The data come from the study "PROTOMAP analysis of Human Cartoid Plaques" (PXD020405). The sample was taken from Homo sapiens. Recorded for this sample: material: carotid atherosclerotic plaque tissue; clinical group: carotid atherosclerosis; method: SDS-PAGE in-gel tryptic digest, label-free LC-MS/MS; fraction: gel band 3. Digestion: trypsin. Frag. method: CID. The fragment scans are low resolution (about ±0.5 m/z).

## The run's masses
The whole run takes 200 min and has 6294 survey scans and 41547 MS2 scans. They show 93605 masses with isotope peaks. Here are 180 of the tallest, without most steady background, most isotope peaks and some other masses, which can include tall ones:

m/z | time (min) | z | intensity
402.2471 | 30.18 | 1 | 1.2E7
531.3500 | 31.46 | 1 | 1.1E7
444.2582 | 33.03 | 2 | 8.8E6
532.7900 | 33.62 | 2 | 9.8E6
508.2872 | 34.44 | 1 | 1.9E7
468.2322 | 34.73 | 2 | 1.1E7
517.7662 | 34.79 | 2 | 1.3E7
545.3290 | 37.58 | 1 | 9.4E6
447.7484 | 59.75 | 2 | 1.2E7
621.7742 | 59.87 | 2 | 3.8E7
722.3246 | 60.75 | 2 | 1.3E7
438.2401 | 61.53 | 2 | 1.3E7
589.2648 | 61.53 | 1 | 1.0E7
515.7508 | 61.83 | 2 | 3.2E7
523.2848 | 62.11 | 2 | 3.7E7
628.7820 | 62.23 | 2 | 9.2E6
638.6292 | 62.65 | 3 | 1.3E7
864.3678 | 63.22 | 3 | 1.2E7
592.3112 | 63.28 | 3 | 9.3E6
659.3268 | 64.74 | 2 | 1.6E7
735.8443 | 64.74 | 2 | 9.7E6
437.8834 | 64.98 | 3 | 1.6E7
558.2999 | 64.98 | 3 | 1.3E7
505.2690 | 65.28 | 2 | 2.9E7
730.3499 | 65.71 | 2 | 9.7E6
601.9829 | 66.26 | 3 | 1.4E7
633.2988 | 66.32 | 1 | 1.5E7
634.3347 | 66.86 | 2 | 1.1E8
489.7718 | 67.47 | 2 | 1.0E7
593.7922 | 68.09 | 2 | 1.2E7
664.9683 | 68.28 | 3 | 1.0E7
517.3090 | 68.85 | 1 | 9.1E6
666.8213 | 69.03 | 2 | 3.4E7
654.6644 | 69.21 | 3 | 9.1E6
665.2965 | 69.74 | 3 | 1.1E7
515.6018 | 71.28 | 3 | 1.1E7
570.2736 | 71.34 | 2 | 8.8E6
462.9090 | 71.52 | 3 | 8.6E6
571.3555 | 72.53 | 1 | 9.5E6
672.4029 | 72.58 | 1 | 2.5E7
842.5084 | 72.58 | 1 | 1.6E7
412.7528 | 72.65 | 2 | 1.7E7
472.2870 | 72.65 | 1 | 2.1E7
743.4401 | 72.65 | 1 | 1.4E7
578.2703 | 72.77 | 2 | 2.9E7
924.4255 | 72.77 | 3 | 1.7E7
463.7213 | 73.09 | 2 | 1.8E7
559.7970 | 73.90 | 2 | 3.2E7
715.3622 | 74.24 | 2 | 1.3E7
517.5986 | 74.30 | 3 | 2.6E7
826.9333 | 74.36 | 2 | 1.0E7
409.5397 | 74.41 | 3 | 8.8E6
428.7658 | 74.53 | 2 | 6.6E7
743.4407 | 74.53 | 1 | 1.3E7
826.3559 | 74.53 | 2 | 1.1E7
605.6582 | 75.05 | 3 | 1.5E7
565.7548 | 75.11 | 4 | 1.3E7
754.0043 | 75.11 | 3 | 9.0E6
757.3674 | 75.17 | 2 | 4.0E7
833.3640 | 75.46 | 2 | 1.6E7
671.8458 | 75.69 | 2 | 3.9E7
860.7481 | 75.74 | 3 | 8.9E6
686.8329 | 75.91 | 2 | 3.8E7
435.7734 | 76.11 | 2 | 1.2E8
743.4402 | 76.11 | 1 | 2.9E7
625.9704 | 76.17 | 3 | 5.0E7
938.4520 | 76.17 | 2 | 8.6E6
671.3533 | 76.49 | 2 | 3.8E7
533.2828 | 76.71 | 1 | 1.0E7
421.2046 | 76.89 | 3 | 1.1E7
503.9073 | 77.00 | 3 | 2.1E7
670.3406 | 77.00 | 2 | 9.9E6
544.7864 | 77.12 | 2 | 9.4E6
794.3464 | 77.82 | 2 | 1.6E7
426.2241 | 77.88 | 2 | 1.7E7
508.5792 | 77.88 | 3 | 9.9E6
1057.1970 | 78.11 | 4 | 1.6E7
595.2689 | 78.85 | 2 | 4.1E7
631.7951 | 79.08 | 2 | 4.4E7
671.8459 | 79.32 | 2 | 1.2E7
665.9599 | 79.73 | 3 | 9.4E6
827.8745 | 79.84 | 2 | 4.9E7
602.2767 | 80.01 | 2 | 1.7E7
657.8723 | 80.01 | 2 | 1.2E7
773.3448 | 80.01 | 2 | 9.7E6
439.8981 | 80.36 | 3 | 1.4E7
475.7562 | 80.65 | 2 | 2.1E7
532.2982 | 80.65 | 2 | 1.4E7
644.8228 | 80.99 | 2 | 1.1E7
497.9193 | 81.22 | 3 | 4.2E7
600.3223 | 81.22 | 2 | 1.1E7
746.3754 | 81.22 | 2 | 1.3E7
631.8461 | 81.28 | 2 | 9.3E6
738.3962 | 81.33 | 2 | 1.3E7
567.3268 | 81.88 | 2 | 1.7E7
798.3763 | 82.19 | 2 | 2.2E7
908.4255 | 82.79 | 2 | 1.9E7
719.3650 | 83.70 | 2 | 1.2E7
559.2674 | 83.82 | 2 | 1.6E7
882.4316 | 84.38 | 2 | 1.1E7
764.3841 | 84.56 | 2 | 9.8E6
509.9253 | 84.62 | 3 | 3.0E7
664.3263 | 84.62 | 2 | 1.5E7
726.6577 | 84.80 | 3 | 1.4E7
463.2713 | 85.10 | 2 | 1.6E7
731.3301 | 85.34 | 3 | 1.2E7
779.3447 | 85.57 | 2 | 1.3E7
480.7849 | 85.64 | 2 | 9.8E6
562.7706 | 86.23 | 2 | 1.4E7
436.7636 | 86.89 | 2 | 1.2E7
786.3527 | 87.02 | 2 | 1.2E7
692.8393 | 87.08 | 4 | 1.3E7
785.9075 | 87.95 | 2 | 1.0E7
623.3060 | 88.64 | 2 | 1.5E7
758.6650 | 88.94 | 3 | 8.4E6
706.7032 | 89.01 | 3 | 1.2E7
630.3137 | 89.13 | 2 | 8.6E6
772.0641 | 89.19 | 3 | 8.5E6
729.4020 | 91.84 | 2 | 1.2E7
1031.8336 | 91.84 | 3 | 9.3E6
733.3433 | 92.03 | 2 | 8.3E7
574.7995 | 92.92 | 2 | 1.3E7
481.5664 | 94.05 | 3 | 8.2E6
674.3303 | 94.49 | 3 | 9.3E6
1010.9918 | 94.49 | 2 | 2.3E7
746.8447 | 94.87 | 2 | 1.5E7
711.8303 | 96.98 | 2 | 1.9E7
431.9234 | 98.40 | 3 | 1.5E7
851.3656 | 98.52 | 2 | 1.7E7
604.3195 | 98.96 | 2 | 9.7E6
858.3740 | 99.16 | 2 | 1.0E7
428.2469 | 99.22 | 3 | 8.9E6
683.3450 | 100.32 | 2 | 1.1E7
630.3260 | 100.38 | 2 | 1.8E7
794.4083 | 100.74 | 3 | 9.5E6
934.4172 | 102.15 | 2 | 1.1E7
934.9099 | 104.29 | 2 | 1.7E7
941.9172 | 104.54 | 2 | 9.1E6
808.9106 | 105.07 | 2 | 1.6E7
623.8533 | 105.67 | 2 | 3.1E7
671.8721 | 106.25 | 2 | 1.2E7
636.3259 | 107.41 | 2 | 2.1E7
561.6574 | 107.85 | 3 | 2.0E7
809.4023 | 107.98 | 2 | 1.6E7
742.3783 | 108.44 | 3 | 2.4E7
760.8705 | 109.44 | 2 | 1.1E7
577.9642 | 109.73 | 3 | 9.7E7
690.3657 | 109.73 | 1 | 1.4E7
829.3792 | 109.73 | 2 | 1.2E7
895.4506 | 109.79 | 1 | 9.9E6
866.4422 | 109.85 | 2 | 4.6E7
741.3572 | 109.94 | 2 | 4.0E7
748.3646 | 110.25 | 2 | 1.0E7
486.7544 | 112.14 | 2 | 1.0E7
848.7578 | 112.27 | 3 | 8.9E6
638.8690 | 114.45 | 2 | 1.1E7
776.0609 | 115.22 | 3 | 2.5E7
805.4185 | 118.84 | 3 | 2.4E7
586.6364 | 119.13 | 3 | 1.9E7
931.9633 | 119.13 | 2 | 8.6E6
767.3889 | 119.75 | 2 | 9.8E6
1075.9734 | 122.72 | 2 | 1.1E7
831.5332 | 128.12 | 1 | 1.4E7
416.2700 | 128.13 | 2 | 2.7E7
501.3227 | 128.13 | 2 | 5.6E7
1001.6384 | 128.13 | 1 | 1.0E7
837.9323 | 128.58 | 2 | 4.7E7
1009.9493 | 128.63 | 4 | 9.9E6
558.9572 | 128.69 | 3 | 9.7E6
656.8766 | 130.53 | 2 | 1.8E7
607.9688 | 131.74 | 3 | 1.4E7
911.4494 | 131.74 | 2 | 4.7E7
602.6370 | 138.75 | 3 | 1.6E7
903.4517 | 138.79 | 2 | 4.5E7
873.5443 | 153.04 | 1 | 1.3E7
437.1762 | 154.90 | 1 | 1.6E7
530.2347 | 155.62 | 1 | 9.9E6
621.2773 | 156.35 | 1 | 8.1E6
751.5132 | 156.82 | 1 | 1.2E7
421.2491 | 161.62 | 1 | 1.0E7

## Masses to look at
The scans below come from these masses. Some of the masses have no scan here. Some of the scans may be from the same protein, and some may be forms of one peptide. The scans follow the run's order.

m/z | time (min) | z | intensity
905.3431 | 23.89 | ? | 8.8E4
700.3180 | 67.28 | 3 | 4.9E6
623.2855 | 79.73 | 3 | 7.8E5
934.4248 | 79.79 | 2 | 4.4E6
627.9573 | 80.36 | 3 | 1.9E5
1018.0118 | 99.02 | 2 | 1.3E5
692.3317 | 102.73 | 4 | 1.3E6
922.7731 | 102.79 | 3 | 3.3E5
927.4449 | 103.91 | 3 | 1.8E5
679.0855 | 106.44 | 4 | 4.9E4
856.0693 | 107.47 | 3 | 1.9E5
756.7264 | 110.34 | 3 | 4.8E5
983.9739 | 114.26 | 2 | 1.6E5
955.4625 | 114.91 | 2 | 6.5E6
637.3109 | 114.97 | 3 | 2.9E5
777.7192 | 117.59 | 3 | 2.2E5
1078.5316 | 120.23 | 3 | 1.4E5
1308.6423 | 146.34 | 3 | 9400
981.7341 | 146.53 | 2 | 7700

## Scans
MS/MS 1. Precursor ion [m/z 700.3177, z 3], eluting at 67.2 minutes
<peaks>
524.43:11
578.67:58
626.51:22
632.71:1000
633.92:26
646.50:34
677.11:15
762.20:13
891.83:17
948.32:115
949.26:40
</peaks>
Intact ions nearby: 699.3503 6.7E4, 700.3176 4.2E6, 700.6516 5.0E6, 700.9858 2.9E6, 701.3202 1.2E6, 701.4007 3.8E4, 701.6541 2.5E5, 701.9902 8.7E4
Candidates:
- NSC[Carbamidomethyl]ISGNNFSWSLQWNGK 0.60
Source protein: Tripartite motif-containing protein 16 (TRIM16, O95361), if the peptide is right
Peaks accounted for: [(948.32, "b16++"), (632.71, "y5 or b16+++")]

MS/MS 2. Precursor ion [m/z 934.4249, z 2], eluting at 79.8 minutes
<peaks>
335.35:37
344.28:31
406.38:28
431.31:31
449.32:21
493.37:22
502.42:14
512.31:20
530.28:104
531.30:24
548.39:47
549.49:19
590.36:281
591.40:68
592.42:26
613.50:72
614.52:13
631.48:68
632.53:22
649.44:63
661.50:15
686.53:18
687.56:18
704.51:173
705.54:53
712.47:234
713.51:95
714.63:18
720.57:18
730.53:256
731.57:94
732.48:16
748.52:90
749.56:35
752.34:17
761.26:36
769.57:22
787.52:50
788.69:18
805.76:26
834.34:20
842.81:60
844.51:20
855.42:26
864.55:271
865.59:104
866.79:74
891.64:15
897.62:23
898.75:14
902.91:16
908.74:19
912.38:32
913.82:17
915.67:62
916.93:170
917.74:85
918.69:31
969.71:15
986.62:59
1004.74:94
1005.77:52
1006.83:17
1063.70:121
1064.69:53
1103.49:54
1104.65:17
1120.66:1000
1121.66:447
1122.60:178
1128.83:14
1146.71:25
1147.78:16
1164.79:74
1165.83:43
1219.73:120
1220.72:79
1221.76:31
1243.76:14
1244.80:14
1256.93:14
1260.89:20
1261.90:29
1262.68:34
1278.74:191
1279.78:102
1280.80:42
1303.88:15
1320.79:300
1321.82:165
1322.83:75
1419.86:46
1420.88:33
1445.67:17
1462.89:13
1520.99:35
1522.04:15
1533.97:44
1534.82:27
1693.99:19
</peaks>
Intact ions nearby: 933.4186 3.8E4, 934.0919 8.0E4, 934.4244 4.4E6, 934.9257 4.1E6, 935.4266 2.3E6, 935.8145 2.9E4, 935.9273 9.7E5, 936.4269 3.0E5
Candidates:
- SPYTVTVGQAC[Carbamidomethyl]NPSAC[Carbamidomethyl]R 0.99
Source protein: Filamin-A (FLNA, P21333)
Peaks accounted for: [(335.35, "y2"), (406.38, "y3"), (493.37, "y4"), (590.36, "y5"), (704.51, "y6"), (864.55, "y7"), (1063.70, "y9"), (1120.66, "y10"), (1219.73, "y11"), (1320.79, "y12"), (1419.86, "y13"), (1520.99, "y14"), (761.26, "y14++"), (842.81, "y15++"), (449.32, "b4"), (548.39, "b5"), (649.44, "b6"), (748.52, "b7"), (1004.74, "b10"), (1164.79, "b11"), (1278.74, "b12"), (1462.89, "b14"), (1533.97, "b15"), (431.31, "b4-H2O"), (631.48, "b6-H2O"), (730.53, "b7-H2O"), (787.52, "b8-H2O"), (915.67, "b9-H2O"), (986.62, "b10-H2O"), (1146.71, "b11-H2O"), (549.49, "b5 isotope"), (591.40, "y5 isotope"), (632.53, "b6-H2O isotope"), (705.54, "y6 isotope"), (731.57, "b7-H2O isotope"), (749.56, "b7 isotope"), (788.69, "b8-H2O isotope"), (865.59, "y7 isotope"), (1005.77, "b10 isotope"), (1064.69, "y9 isotope"), (1121.66, "y10 isotope"), (1165.83, "b11 isotope"), (1220.72, "y11 isotope"), (1279.78, "b12 isotope"), (1321.82, "y12 isotope"), (1420.88, "y13 isotope"), (1522.04, "y14 isotope"), (1534.82, "b15 isotope")]

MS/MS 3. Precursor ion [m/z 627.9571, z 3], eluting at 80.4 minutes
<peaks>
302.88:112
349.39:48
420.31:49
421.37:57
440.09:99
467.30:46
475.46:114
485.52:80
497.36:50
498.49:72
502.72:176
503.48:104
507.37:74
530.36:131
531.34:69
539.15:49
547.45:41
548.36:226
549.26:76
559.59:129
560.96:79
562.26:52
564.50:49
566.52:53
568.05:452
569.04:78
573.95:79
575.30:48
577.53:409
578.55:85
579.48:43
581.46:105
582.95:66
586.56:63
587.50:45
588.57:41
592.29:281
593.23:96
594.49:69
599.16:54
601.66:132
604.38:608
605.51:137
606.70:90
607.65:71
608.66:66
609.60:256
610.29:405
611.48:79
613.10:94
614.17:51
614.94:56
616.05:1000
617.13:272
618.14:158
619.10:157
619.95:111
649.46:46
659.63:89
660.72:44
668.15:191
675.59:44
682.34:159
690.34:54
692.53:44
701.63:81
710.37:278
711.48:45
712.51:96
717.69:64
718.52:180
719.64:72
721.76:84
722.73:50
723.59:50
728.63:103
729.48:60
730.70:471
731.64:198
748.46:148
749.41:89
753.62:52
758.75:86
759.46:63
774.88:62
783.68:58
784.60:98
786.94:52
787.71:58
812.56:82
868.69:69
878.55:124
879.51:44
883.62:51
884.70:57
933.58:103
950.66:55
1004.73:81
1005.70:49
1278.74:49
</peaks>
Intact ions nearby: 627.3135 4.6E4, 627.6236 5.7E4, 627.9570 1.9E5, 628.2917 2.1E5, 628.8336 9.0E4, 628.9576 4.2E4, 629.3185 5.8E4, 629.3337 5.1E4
Compared with scan 2, this peptide measures about 14.01 Da heavier. The peaks in common include scan 2's b5, b6, b7, b10 and b12. Shifted by that mass: scan 2's y2 to 349.39, y3 to 420.31, y4 to 507.37, y5 to 604.38, y6 to 718.52.
Candidates:
- SPYTVTVGQAC[Carbamidomethyl]NPSAC[Carbamidomethyl]R[Methyl] 0.90
Source protein: Filamin-A (FLNA, P21333)
Peaks accounted for: [(349.39, "y2"), (420.31, "y3"), (507.37, "y4"), (604.38, "y5"), (302.88, "y5++"), (718.52, "y6"), (878.55, "y7"), (475.46, "y8++"), (568.05, "y10++"), (668.15, "y12++"), (548.36, "b5"), (649.46, "b6"), (748.46, "b7"), (933.58, "b9"), (1004.73, "b10"), (502.72, "b10++"), (582.95, "b11++"), (1278.74, "b12"), (530.36, "b5-H2O or y9-H2O++"), (549.26, "b5 isotope"), (605.51, "y5 isotope"), (719.64, "y6 isotope"), (749.41, "b7 isotope"), (879.51, "y7 isotope"), (1005.70, "b10 isotope")]

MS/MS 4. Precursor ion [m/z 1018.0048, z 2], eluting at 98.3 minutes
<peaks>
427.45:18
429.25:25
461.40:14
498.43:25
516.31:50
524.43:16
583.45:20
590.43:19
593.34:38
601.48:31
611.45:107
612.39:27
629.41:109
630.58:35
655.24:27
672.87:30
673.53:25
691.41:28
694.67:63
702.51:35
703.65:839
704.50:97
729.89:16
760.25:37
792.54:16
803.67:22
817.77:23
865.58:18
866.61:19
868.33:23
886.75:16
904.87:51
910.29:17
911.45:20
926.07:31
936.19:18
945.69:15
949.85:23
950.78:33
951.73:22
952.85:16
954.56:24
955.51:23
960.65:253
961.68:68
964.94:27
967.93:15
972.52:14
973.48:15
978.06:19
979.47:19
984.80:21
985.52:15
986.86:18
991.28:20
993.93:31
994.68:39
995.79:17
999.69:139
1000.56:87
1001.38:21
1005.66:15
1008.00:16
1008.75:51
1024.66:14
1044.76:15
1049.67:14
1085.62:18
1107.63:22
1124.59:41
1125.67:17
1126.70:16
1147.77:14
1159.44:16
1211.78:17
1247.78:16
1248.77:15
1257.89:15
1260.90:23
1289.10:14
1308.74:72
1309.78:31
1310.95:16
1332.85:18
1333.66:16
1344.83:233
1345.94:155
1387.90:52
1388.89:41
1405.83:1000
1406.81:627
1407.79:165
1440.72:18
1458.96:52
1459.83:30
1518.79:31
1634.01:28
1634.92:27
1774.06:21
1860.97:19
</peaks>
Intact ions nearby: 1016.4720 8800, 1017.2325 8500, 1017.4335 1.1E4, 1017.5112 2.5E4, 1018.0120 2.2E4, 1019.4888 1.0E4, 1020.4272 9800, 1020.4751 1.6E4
Candidates:
- LLSDSLPPSTGTFQ[Deamidated]EAQSR 0.75
- LLSDSLPPSTGTFQEAQSR with an M+1 precursor 0.05
Source protein: Talin-1 (TLN1, Q9Y490), if the peptide is right
Peaks accounted for (top candidate): [(703.65, "y13++"), (904.87, "y17++"), (429.25, "b4"), (516.31, "b5"), (629.41, "b6"), (1774.06, "b17"), (1107.63, "y10-H2O"), (498.43, "b5-H2O"), (611.45, "b6-H2O"), (601.48, "a6"), (612.39, "b6-H2O isotope"), (630.58, "b6 isotope")]

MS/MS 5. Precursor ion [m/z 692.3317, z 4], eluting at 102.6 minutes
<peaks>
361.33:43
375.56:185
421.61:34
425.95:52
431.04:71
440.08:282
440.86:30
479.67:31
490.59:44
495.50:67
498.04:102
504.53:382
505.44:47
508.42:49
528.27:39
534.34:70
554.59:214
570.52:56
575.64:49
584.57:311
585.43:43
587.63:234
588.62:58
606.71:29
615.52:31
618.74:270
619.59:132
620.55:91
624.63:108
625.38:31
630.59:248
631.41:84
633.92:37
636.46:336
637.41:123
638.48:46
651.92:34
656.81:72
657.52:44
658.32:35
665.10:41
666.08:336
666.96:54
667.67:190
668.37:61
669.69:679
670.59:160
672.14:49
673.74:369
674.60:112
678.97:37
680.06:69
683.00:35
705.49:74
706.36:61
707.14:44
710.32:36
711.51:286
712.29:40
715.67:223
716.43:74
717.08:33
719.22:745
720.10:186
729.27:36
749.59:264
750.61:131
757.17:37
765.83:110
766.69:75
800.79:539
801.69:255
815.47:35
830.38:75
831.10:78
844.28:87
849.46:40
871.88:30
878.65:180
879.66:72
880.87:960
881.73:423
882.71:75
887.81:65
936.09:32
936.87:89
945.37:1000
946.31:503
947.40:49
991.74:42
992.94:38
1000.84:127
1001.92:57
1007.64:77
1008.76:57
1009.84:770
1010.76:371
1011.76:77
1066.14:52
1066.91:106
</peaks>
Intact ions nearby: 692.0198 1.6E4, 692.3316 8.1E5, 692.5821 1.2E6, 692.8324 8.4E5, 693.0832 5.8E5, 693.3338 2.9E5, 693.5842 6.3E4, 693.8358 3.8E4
Candidates:
- VHSPSGALEEC[Carbamidomethyl]YVTEIDQDKYAVR 0.99
Source protein: Filamin-A (FLNA, P21333)
Peaks accounted for: [(498.04, "y8++"), (554.59, "y9++"), (669.69, "y11++"), (719.22, "y12++"), (800.79, "y13++"), (880.87, "y14++"), (587.63, "y14+++"), (945.37, "y15++"), (630.59, "y15+++"), (1009.84, "y16++"), (673.74, "y16+++"), (844.28, "y22+++"), (749.59, "b8"), (375.56, "b8++"), (878.65, "b9"), (440.08, "b9++"), (1007.64, "b10"), (504.53, "b10++"), (584.57, "b11++"), (666.08, "b12++"), (715.67, "b13++"), (765.83, "b14++"), (636.46, "y5 or b7"), (750.61, "b8 isotope")]

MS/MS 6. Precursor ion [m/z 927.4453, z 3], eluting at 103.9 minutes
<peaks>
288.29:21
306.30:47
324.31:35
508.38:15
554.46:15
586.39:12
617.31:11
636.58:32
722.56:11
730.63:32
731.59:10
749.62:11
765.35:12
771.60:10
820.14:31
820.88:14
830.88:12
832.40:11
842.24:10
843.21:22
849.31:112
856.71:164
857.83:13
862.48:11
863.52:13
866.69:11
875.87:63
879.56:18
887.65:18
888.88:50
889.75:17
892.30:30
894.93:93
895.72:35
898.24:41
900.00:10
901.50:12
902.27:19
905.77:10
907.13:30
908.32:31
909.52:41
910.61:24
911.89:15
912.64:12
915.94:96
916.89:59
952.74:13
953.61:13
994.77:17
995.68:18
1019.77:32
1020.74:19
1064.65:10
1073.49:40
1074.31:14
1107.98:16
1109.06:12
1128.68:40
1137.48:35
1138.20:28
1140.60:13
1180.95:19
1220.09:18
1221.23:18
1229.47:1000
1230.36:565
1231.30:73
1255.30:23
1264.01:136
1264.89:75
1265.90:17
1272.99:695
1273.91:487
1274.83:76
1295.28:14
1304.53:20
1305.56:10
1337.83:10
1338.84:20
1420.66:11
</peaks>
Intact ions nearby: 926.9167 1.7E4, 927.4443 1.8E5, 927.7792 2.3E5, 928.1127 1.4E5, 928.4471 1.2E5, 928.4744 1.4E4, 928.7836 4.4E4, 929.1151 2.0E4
Candidates:
- VHSPSGALE[Methyl]EC[Carbamidomethyl]YVTEIDQDKYAVR 0.25
- VHSPSGALEE[Methyl]C[Carbamidomethyl]YVTEIDQDKYAVR 0.05
Source protein: Filamin-A (FLNA, P21333), if the peptide is right
Peaks accounted for (top candidate): [(1229.47, "y21++"), (820.14, "y21+++"), (1272.99, "y22++"), (324.31, "b3"), (1264.01, "y22-H2O++"), (306.30, "b3-H2O")]

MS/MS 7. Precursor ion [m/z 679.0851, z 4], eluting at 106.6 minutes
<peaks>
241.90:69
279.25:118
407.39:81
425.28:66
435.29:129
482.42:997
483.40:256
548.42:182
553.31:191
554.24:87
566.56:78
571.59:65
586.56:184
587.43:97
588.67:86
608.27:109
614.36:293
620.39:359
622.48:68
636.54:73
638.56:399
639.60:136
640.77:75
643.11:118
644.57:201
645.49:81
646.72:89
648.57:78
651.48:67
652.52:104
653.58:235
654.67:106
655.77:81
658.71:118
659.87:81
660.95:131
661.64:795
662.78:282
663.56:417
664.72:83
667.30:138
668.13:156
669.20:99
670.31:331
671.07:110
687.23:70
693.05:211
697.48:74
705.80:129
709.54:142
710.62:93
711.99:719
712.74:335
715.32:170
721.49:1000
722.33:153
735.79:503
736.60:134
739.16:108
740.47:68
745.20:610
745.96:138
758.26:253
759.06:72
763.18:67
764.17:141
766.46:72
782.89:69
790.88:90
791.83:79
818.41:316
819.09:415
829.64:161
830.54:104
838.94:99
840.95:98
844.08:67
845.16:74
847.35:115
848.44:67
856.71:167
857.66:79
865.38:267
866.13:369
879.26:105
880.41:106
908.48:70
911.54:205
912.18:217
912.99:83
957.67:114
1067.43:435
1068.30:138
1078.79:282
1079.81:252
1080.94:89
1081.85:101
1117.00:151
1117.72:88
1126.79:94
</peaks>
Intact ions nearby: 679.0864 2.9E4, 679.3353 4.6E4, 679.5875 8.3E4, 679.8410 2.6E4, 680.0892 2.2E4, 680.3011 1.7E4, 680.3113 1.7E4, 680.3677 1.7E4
Candidates:
- C[Propionamide]SYQPTM[Oxidation]EGVHTVHVTFAGVPIPR 0.60
- C[Propionamide]SYQP[Oxidation]TMEGVHTVHVTFAGVPIPR 0.15
Source protein: Filamin-A (FLNA, P21333), if the peptide is right
Peaks accounted for (top candidate): [(482.42, "y4"), (241.90, "y4++"), (638.56, "y6"), (709.54, "y7"), (957.67, "y9"), (697.48, "y13++"), (844.08, "y16++"), (908.48, "y17++"), (721.49, "y20+++"), (818.41, "y22+++"), (425.28, "b3"), (553.31, "b4"), (660.95, "b11++"), (829.64, "b14++"), (880.41, "b7-H2O"), (620.39, "y6-H2O or b16+++"), (847.35, "y23+++ or b23+++"), (1067.43, "b19++ or b9-NH3"), (483.40, "y4 isotope"), (554.24, "b4 isotope"), (639.60, "y6 isotope")]

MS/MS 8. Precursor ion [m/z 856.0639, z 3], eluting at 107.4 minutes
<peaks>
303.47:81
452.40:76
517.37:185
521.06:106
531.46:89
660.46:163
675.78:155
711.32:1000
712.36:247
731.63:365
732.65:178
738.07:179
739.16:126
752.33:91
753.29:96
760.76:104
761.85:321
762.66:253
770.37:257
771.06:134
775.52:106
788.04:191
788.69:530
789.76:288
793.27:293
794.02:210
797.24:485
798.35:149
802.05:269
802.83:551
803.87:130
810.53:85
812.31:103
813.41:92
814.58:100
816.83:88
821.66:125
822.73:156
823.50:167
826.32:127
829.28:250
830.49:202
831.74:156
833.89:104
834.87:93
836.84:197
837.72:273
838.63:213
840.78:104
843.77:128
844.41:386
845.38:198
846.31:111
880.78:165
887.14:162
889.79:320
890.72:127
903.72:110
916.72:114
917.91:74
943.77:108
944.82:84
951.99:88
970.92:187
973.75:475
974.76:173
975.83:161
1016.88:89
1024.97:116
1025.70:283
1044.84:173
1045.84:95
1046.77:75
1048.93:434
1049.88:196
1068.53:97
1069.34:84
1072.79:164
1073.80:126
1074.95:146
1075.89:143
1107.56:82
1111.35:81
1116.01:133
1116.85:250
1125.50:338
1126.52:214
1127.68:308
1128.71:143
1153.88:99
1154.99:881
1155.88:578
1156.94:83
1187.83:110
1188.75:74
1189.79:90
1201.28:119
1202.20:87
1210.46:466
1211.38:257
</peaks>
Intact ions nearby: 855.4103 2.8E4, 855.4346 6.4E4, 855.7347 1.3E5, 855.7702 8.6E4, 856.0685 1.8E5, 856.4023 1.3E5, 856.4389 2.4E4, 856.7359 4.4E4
Candidates: unidentified

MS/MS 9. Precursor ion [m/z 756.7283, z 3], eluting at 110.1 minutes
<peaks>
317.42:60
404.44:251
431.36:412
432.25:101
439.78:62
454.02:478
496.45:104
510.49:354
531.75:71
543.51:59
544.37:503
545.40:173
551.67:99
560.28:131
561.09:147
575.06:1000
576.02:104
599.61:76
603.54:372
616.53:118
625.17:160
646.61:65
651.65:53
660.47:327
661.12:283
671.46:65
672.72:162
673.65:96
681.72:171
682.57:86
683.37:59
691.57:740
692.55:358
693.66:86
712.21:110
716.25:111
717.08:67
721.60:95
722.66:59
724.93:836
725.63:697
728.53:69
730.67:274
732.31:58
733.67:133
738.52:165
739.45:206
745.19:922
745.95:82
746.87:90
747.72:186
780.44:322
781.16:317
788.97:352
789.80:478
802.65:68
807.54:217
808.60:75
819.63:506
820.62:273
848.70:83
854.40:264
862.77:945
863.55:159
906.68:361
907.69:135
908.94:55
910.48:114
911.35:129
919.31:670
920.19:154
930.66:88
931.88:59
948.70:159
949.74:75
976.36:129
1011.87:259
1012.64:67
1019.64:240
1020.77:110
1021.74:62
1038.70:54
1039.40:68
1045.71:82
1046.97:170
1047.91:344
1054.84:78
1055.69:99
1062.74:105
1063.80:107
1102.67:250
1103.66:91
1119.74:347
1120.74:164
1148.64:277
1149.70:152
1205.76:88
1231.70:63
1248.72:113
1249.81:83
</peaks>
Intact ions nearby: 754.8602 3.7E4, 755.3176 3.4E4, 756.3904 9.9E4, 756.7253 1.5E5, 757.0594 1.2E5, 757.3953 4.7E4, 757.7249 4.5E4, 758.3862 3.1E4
Candidates:
- AAYLQSLN[Deamidated]SADLLKALC[Carbamidomethyl]YPR 0.25
- C[Carbamidomethyl]MLGILNGC[Carbamidomethyl]WILKFEWVK with an M+1 precursor 0.05
- AAYLQSLNSADLLKALC[Carbamidomethyl]YPR with an M+1 precursor 0.05
Source protein: Myosin-2 (MYH2, Q9UKX2) (or a close relative), if the peptide is right
Peaks accounted for (top candidate): [(660.47, "y11++"), (575.06, "y15+++"), (1063.80, "y18++"), (681.72, "b13++"), (745.19, "b14++"), (781.16, "b15++"), (1047.91, "b19++"), (1038.70, "b19-H2O++"), (625.17, "y10++ or b12++"), (1248.72, "y10 or b12")]

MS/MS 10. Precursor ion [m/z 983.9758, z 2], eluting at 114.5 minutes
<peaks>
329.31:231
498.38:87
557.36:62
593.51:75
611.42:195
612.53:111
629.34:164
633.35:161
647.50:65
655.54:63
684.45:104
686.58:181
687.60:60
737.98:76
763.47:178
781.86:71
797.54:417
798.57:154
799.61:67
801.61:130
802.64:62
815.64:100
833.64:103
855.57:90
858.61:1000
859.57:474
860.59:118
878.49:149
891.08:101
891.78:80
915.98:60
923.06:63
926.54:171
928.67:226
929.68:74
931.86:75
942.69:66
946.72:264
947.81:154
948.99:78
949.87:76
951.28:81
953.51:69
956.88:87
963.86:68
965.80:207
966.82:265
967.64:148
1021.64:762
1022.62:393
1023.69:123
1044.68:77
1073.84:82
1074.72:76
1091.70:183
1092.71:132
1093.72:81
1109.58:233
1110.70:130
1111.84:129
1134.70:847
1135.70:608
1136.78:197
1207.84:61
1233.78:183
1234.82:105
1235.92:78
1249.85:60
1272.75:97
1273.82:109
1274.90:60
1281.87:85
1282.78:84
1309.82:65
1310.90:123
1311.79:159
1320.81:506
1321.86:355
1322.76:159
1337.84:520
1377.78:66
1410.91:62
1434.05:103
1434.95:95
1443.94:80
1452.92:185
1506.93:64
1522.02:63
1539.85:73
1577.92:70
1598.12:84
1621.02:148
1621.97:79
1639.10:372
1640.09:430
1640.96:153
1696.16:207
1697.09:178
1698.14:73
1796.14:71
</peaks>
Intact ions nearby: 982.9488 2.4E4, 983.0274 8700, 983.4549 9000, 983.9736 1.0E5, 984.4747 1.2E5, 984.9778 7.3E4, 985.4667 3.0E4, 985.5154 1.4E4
Candidates: unassigned

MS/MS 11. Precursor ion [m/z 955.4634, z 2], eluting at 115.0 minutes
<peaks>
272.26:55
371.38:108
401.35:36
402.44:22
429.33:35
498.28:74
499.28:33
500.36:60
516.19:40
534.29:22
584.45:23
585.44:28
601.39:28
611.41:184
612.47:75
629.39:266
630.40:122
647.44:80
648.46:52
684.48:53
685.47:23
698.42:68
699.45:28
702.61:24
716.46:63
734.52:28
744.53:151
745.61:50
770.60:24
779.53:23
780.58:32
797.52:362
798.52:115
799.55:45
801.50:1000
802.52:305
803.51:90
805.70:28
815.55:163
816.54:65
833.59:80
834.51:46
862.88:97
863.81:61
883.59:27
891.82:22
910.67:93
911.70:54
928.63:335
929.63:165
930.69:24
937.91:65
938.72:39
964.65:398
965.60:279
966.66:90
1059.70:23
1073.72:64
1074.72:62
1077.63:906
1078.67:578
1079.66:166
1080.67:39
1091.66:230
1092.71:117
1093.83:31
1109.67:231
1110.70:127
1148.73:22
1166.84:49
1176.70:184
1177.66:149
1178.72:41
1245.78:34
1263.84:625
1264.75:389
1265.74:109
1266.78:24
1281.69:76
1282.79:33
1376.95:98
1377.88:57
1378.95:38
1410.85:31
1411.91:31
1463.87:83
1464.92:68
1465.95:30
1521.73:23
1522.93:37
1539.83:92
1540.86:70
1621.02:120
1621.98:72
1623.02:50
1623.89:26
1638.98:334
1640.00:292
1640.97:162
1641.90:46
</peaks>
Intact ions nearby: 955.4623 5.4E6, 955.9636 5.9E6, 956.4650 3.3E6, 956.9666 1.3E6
Candidates:
- EGPYSISVLYGDEEVPR 0.99
Source protein: Filamin-A (FLNA, P21333)
Peaks accounted for: [(272.26, "y2"), (371.38, "y3"), (500.36, "y4"), (744.53, "y6"), (801.50, "y7"), (964.65, "y8"), (1077.63, "y9"), (1176.70, "y10"), (1263.84, "y11"), (1376.95, "y12"), (1463.87, "y13"), (862.88, "y15++"), (534.29, "b5"), (647.44, "b6"), (734.52, "b7"), (833.59, "b8"), (1109.67, "b10"), (1281.69, "b12"), (1410.85, "b13"), (1539.83, "b14"), (1638.98, "b15"), (611.41, "y5-H2O"), (1059.70, "y9-H2O"), (1245.78, "y11-H2O"), (429.33, "b4-H2O"), (716.46, "b7-H2O"), (815.55, "b8-H2O"), (928.63, "b9-H2O"), (1091.66, "b10-H2O"), (1148.73, "b11-H2O"), (1521.73, "b14-H2O"), (629.39, "y5 or b6-H2O"), (745.61, "y6 isotope"), (802.52, "y7 isotope"), (816.54, "b8-H2O isotope"), (834.51, "b8 isotope"), (929.63, "b9-H2O isotope"), (965.60, "y8 isotope"), (1078.67, "y9 isotope"), (1092.71, "b10-H2O isotope"), (1110.70, "b10 isotope"), (1177.66, "y10 isotope"), (1264.75, "y11 isotope"), (1282.79, "b12 isotope"), (1377.88, "y12 isotope"), (1411.91, "b13 isotope"), (1464.92, "y13 isotope"), (1540.86, "b14 isotope"), (1640.00, "b15 isotope")]

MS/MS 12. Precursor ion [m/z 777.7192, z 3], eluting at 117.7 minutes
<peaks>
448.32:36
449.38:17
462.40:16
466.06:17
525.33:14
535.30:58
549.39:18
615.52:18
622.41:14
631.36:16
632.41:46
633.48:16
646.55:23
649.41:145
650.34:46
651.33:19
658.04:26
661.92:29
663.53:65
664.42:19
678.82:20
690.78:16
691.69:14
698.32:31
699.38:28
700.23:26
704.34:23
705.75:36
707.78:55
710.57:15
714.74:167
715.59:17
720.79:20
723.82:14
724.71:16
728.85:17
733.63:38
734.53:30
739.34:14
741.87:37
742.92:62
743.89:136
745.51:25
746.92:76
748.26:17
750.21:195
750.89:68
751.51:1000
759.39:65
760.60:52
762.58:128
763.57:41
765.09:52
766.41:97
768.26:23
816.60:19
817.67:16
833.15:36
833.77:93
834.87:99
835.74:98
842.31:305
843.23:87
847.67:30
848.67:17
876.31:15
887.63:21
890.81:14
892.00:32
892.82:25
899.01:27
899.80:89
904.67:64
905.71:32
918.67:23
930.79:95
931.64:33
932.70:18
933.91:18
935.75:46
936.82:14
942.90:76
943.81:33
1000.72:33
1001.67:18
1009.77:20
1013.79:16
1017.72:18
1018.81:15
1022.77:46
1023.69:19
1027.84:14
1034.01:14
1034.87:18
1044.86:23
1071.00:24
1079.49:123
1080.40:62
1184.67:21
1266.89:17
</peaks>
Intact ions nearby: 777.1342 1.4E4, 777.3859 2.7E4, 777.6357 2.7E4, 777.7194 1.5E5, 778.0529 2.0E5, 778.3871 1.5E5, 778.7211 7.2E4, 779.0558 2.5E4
Candidates:
- DKAPGQLEC[Carbamidomethyl]E[Methyl]TAIAALNSC[Carbamidomethyl]LR 0.55
- DKAPGQLE[Methyl]C[Carbamidomethyl]ETAIAALNSC[Carbamidomethyl]LR 0.15
- D[Methyl]KAPGQLEC[Carbamidomethyl]ETAIAALNSC[Carbamidomethyl]LR 0.10
- DK[Methyl]APGQLEC[Carbamidomethyl]ETAIAALNSC[Carbamidomethyl]LR 0.05
Source protein: Talin-1 (TLN1, Q9Y490)
Peaks accounted for (top candidate): [(448.32, "y3"), (535.30, "y4"), (649.41, "y5"), (762.58, "y6"), (904.67, "y8"), (1044.86, "y19++"), (714.74, "b13++"), (750.21, "b14++"), (842.31, "b16++"), (1022.77, "b19++"), (1079.49, "b20++"), (887.63, "y8-NH3"), (833.77, "y7 or b16-NH3++"), (650.34, "y5 isotope"), (763.57, "y6 isotope"), (905.71, "y8 isotope")]

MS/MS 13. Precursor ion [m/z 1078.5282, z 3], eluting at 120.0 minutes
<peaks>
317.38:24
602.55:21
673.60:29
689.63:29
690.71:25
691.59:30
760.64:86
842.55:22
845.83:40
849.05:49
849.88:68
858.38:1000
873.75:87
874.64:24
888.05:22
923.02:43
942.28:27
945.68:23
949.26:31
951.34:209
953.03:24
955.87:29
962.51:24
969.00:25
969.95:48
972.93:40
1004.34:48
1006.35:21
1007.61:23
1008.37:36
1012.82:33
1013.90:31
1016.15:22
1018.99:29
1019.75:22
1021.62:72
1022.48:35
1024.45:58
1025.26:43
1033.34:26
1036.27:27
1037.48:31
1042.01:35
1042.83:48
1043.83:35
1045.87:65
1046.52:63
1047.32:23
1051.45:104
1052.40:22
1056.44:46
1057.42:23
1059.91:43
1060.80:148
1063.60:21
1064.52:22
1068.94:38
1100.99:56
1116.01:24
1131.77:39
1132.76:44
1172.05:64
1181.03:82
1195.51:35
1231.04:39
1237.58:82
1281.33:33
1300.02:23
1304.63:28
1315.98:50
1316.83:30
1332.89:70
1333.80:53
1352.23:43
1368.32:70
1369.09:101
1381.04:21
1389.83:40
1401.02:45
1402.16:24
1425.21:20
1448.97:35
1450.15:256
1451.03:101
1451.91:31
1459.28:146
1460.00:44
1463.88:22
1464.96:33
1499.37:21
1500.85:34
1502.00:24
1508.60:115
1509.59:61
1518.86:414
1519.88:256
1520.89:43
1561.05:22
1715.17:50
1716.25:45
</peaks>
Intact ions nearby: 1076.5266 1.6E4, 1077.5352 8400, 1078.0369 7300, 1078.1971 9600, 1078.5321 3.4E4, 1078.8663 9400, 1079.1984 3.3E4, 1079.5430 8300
Candidates:
- ANQAIQM[Oxidation]AC[Carbamidomethyl]QSLGEPGC[Carbamidomethyl]TQ[Deamidated]AQVLSAATIVAK 0.65
- ANQAIQM[Oxidation]AC[Carbamidomethyl]Q[Deamidated]SLGEPGC[Carbamidomethyl]TQAQVLSAATIVAK 0.05
Source protein: Talin-1 (TLN1, Q9Y490), if the peptide is right
Peaks accounted for (top candidate): [(317.38, "y3"), (602.55, "y6"), (673.60, "y7"), (760.64, "y8"), (873.75, "y9"), (972.93, "y10"), (1100.99, "y11"), (858.38, "y17++"), (1008.37, "y20++"), (1051.45, "y21++"), (1116.01, "y22++"), (1369.09, "y26++"), (1132.76, "b10"), (1332.89, "b12"), (1389.83, "b13"), (1518.86, "b14"), (1181.03, "b22++"), (1237.58, "b23++"), (1459.28, "b28++"), (1508.60, "b29++"), (874.64, "y9 isotope"), (1333.80, "b12 isotope"), (1519.88, "b14 isotope")]

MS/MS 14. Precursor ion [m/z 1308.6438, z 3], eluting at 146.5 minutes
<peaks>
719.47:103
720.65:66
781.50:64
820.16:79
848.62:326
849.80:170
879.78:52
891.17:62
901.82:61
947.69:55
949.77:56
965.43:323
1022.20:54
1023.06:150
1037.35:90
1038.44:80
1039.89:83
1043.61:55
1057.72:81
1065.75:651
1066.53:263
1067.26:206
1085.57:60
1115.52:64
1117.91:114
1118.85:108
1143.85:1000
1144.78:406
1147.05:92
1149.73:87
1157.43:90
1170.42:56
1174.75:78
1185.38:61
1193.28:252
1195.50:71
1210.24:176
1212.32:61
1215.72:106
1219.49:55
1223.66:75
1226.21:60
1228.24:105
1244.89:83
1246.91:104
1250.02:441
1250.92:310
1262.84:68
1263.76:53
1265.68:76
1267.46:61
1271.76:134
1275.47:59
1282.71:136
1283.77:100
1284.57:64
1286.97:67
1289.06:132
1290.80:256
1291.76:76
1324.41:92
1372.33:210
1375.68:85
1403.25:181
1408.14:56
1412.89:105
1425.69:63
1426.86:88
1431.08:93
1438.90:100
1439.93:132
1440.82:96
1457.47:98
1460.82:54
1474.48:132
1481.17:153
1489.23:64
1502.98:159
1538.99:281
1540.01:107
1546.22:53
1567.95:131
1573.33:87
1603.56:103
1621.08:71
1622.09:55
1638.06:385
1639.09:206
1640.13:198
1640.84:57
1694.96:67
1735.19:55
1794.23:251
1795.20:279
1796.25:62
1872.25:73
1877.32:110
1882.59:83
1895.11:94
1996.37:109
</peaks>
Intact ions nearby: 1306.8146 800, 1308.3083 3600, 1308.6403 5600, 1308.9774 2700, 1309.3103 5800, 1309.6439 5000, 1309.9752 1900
Candidates:
- ALC[Carbamidomethyl]GFTEAAAQAAYLVGVSDPNSQAGQQ[Deamidated]GLVEPTQFAR 0.35
- ALC[Carbamidomethyl]GFTEAAAQAAYLVGVSDPNSQAGQ[Deamidated]QGLVEPTQFAR 0.20
- ALC[Carbamidomethyl]GFTEAAAQAAYLVGVSDPN[Deamidated]SQAGQQGLVEPTQFAR 0.10
- ALC[Carbamidomethyl]GFTEAAAQAAYLVGVSDPNSQAGQQGLVEPTQFAR with an M+1 precursor 0.10
Source protein: Talin-1 (TLN1, Q9Y490), if the peptide is right
Peaks accounted for (top candidate): [(719.47, "y6"), (848.62, "y7"), (947.69, "y8"), (1117.91, "y10"), (1246.91, "y11"), (1502.98, "y14"), (965.43, "y18++"), (1065.75, "y20++"), (1250.02, "y24++"), (1262.84, "b13"), (1538.99, "b15"), (1694.96, "b17"), (1794.23, "b18"), (1603.56, "b32++"), (1174.75, "b12-NH3"), (1621.08, "b16-NH3"), (1638.06, "b16 or y32++"), (849.80, "y7 isotope"), (1263.76, "b13 isotope"), (1540.01, "b15 isotope"), (1622.09, "b16-NH3 isotope"), (1795.20, "b18 isotope")]

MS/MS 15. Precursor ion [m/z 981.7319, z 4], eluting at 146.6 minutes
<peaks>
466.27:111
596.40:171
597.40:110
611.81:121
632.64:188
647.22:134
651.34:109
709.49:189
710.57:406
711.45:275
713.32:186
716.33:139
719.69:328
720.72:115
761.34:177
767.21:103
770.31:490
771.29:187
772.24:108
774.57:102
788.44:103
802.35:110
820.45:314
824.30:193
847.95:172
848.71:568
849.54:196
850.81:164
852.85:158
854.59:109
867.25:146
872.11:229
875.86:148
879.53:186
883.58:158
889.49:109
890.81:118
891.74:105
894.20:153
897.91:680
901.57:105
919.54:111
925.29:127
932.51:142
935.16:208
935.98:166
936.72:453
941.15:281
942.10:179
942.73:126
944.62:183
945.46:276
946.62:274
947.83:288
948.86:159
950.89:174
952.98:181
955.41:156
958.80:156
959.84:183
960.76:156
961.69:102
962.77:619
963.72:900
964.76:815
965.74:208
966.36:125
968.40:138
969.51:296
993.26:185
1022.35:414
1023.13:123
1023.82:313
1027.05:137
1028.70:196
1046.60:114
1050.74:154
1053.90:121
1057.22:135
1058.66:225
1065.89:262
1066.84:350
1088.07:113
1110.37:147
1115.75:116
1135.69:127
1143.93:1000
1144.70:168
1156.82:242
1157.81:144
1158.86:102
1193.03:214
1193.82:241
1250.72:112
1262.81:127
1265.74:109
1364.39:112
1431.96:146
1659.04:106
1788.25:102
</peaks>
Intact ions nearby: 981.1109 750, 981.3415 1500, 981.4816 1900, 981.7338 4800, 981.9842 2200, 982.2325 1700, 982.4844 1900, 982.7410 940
Candidates:
- ALC[Carbamidomethyl]GFTEAAAQAAYLVGVSDPNSQAGQ[Deamidated]QGLVEPTQFAR 0.30
- ALC[Carbamidomethyl]GFTEAAAQAAYLVGVSDPNSQAGQQ[Deamidated]GLVEPTQFAR 0.25
- ALC[Carbamidomethyl]GFTEAAAQAAYLVGVSDPNSQAGQQGLVEPTQFAR with an M+1 precursor 0.20
- ALC[Carbamidomethyl]GFTEAAAQAAYLVGVSDPN[Deamidated]SQAGQQGLVEPTQFAR 0.05
Source protein: Talin-1 (TLN1, Q9Y490), if the peptide is right
Peaks accounted for (top candidate): [(719.69, "y6"), (848.71, "y7"), (947.83, "y8"), (1431.96, "y13"), (1115.75, "y21++"), (1143.93, "y22++"), (1193.82, "y23++"), (1262.81, "b13"), (770.31, "b15++"), (897.91, "b18++"), (941.15, "b19++"), (720.72, "y6 isotope"), (849.54, "y7 isotope"), (948.86, "y8 isotope")]

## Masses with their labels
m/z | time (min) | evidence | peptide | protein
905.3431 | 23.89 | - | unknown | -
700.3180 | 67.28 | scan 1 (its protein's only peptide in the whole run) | NSC[Carbamidomethyl]ISGNNFSWSLQWNGK (uncertain) | TRIM16, if the peptide is right (rests on one peptide)
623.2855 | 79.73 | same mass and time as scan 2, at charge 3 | SPYTVTVGQAC[Carbamidomethyl]NPSAC[Carbamidomethyl]R | FLNA
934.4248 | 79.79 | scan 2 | SPYTVTVGQAC[Carbamidomethyl]NPSAC[Carbamidomethyl]R | FLNA
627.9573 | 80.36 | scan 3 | SPYTVTVGQAC[Carbamidomethyl]NPSAC[Carbamidomethyl]R[Methyl] | FLNA
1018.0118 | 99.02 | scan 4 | LLSDSLPPSTGTFQ[Deamidated]EAQSR (uncertain) | TLN1, if the peptide is right
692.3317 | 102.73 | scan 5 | VHSPSGALEEC[Carbamidomethyl]YVTEIDQDKYAVR | FLNA
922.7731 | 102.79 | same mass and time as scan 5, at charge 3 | VHSPSGALEEC[Carbamidomethyl]YVTEIDQDKYAVR | FLNA
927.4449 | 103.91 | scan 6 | VHSPSGALE[Methyl]EC[Carbamidomethyl]YVTEIDQDKYAVR (only a guess) | FLNA, if the peptide is right
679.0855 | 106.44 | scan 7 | C[Propionamide]SYQPTM[Oxidation]EGVHTVHVTFAGVPIPR (uncertain) | FLNA, if the peptide is right
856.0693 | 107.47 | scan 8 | unknown | -
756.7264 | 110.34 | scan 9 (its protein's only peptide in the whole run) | AAYLQSLN[Deamidated]SADLLKALC[Carbamidomethyl]YPR (only a guess) | MYH2 (or a close relative), if the peptide is right (rests on one peptide)
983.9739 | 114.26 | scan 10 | unknown | -
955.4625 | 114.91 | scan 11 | EGPYSISVLYGDEEVPR | FLNA
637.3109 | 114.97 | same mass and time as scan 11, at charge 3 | EGPYSISVLYGDEEVPR | FLNA
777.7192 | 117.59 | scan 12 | DKAPGQLEC[Carbamidomethyl]E[Methyl]TAIAALNSC[Carbamidomethyl]LR (site uncertain) | TLN1
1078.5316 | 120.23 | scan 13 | ANQAIQM[Oxidation]AC[Carbamidomethyl]QSLGEPGC[Carbamidomethyl]TQ[Deamidated]AQVLSAATIVAK (uncertain) | TLN1, if the peptide is right
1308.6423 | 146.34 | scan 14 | ALC[Carbamidomethyl]GFTEAAAQAAYLVGVSDPNSQAGQQ[Deamidated]GLVEPTQFAR (only a guess) | TLN1, if the peptide is right
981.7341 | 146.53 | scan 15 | ALC[Carbamidomethyl]GFTEAAAQAAYLVGVSDPNSQAGQ[Deamidated]QGLVEPTQFAR (only a guess) | TLN1, if the peptide is right

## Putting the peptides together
- Scans 2, 3, 5 and 11: 3 peptides of Filamin-A (FLNA, P21333). These scans cover residues 468-484, 1516-1532 and 2368-2391 of its 2647 residues. Scans 6 and 7 may belong here too.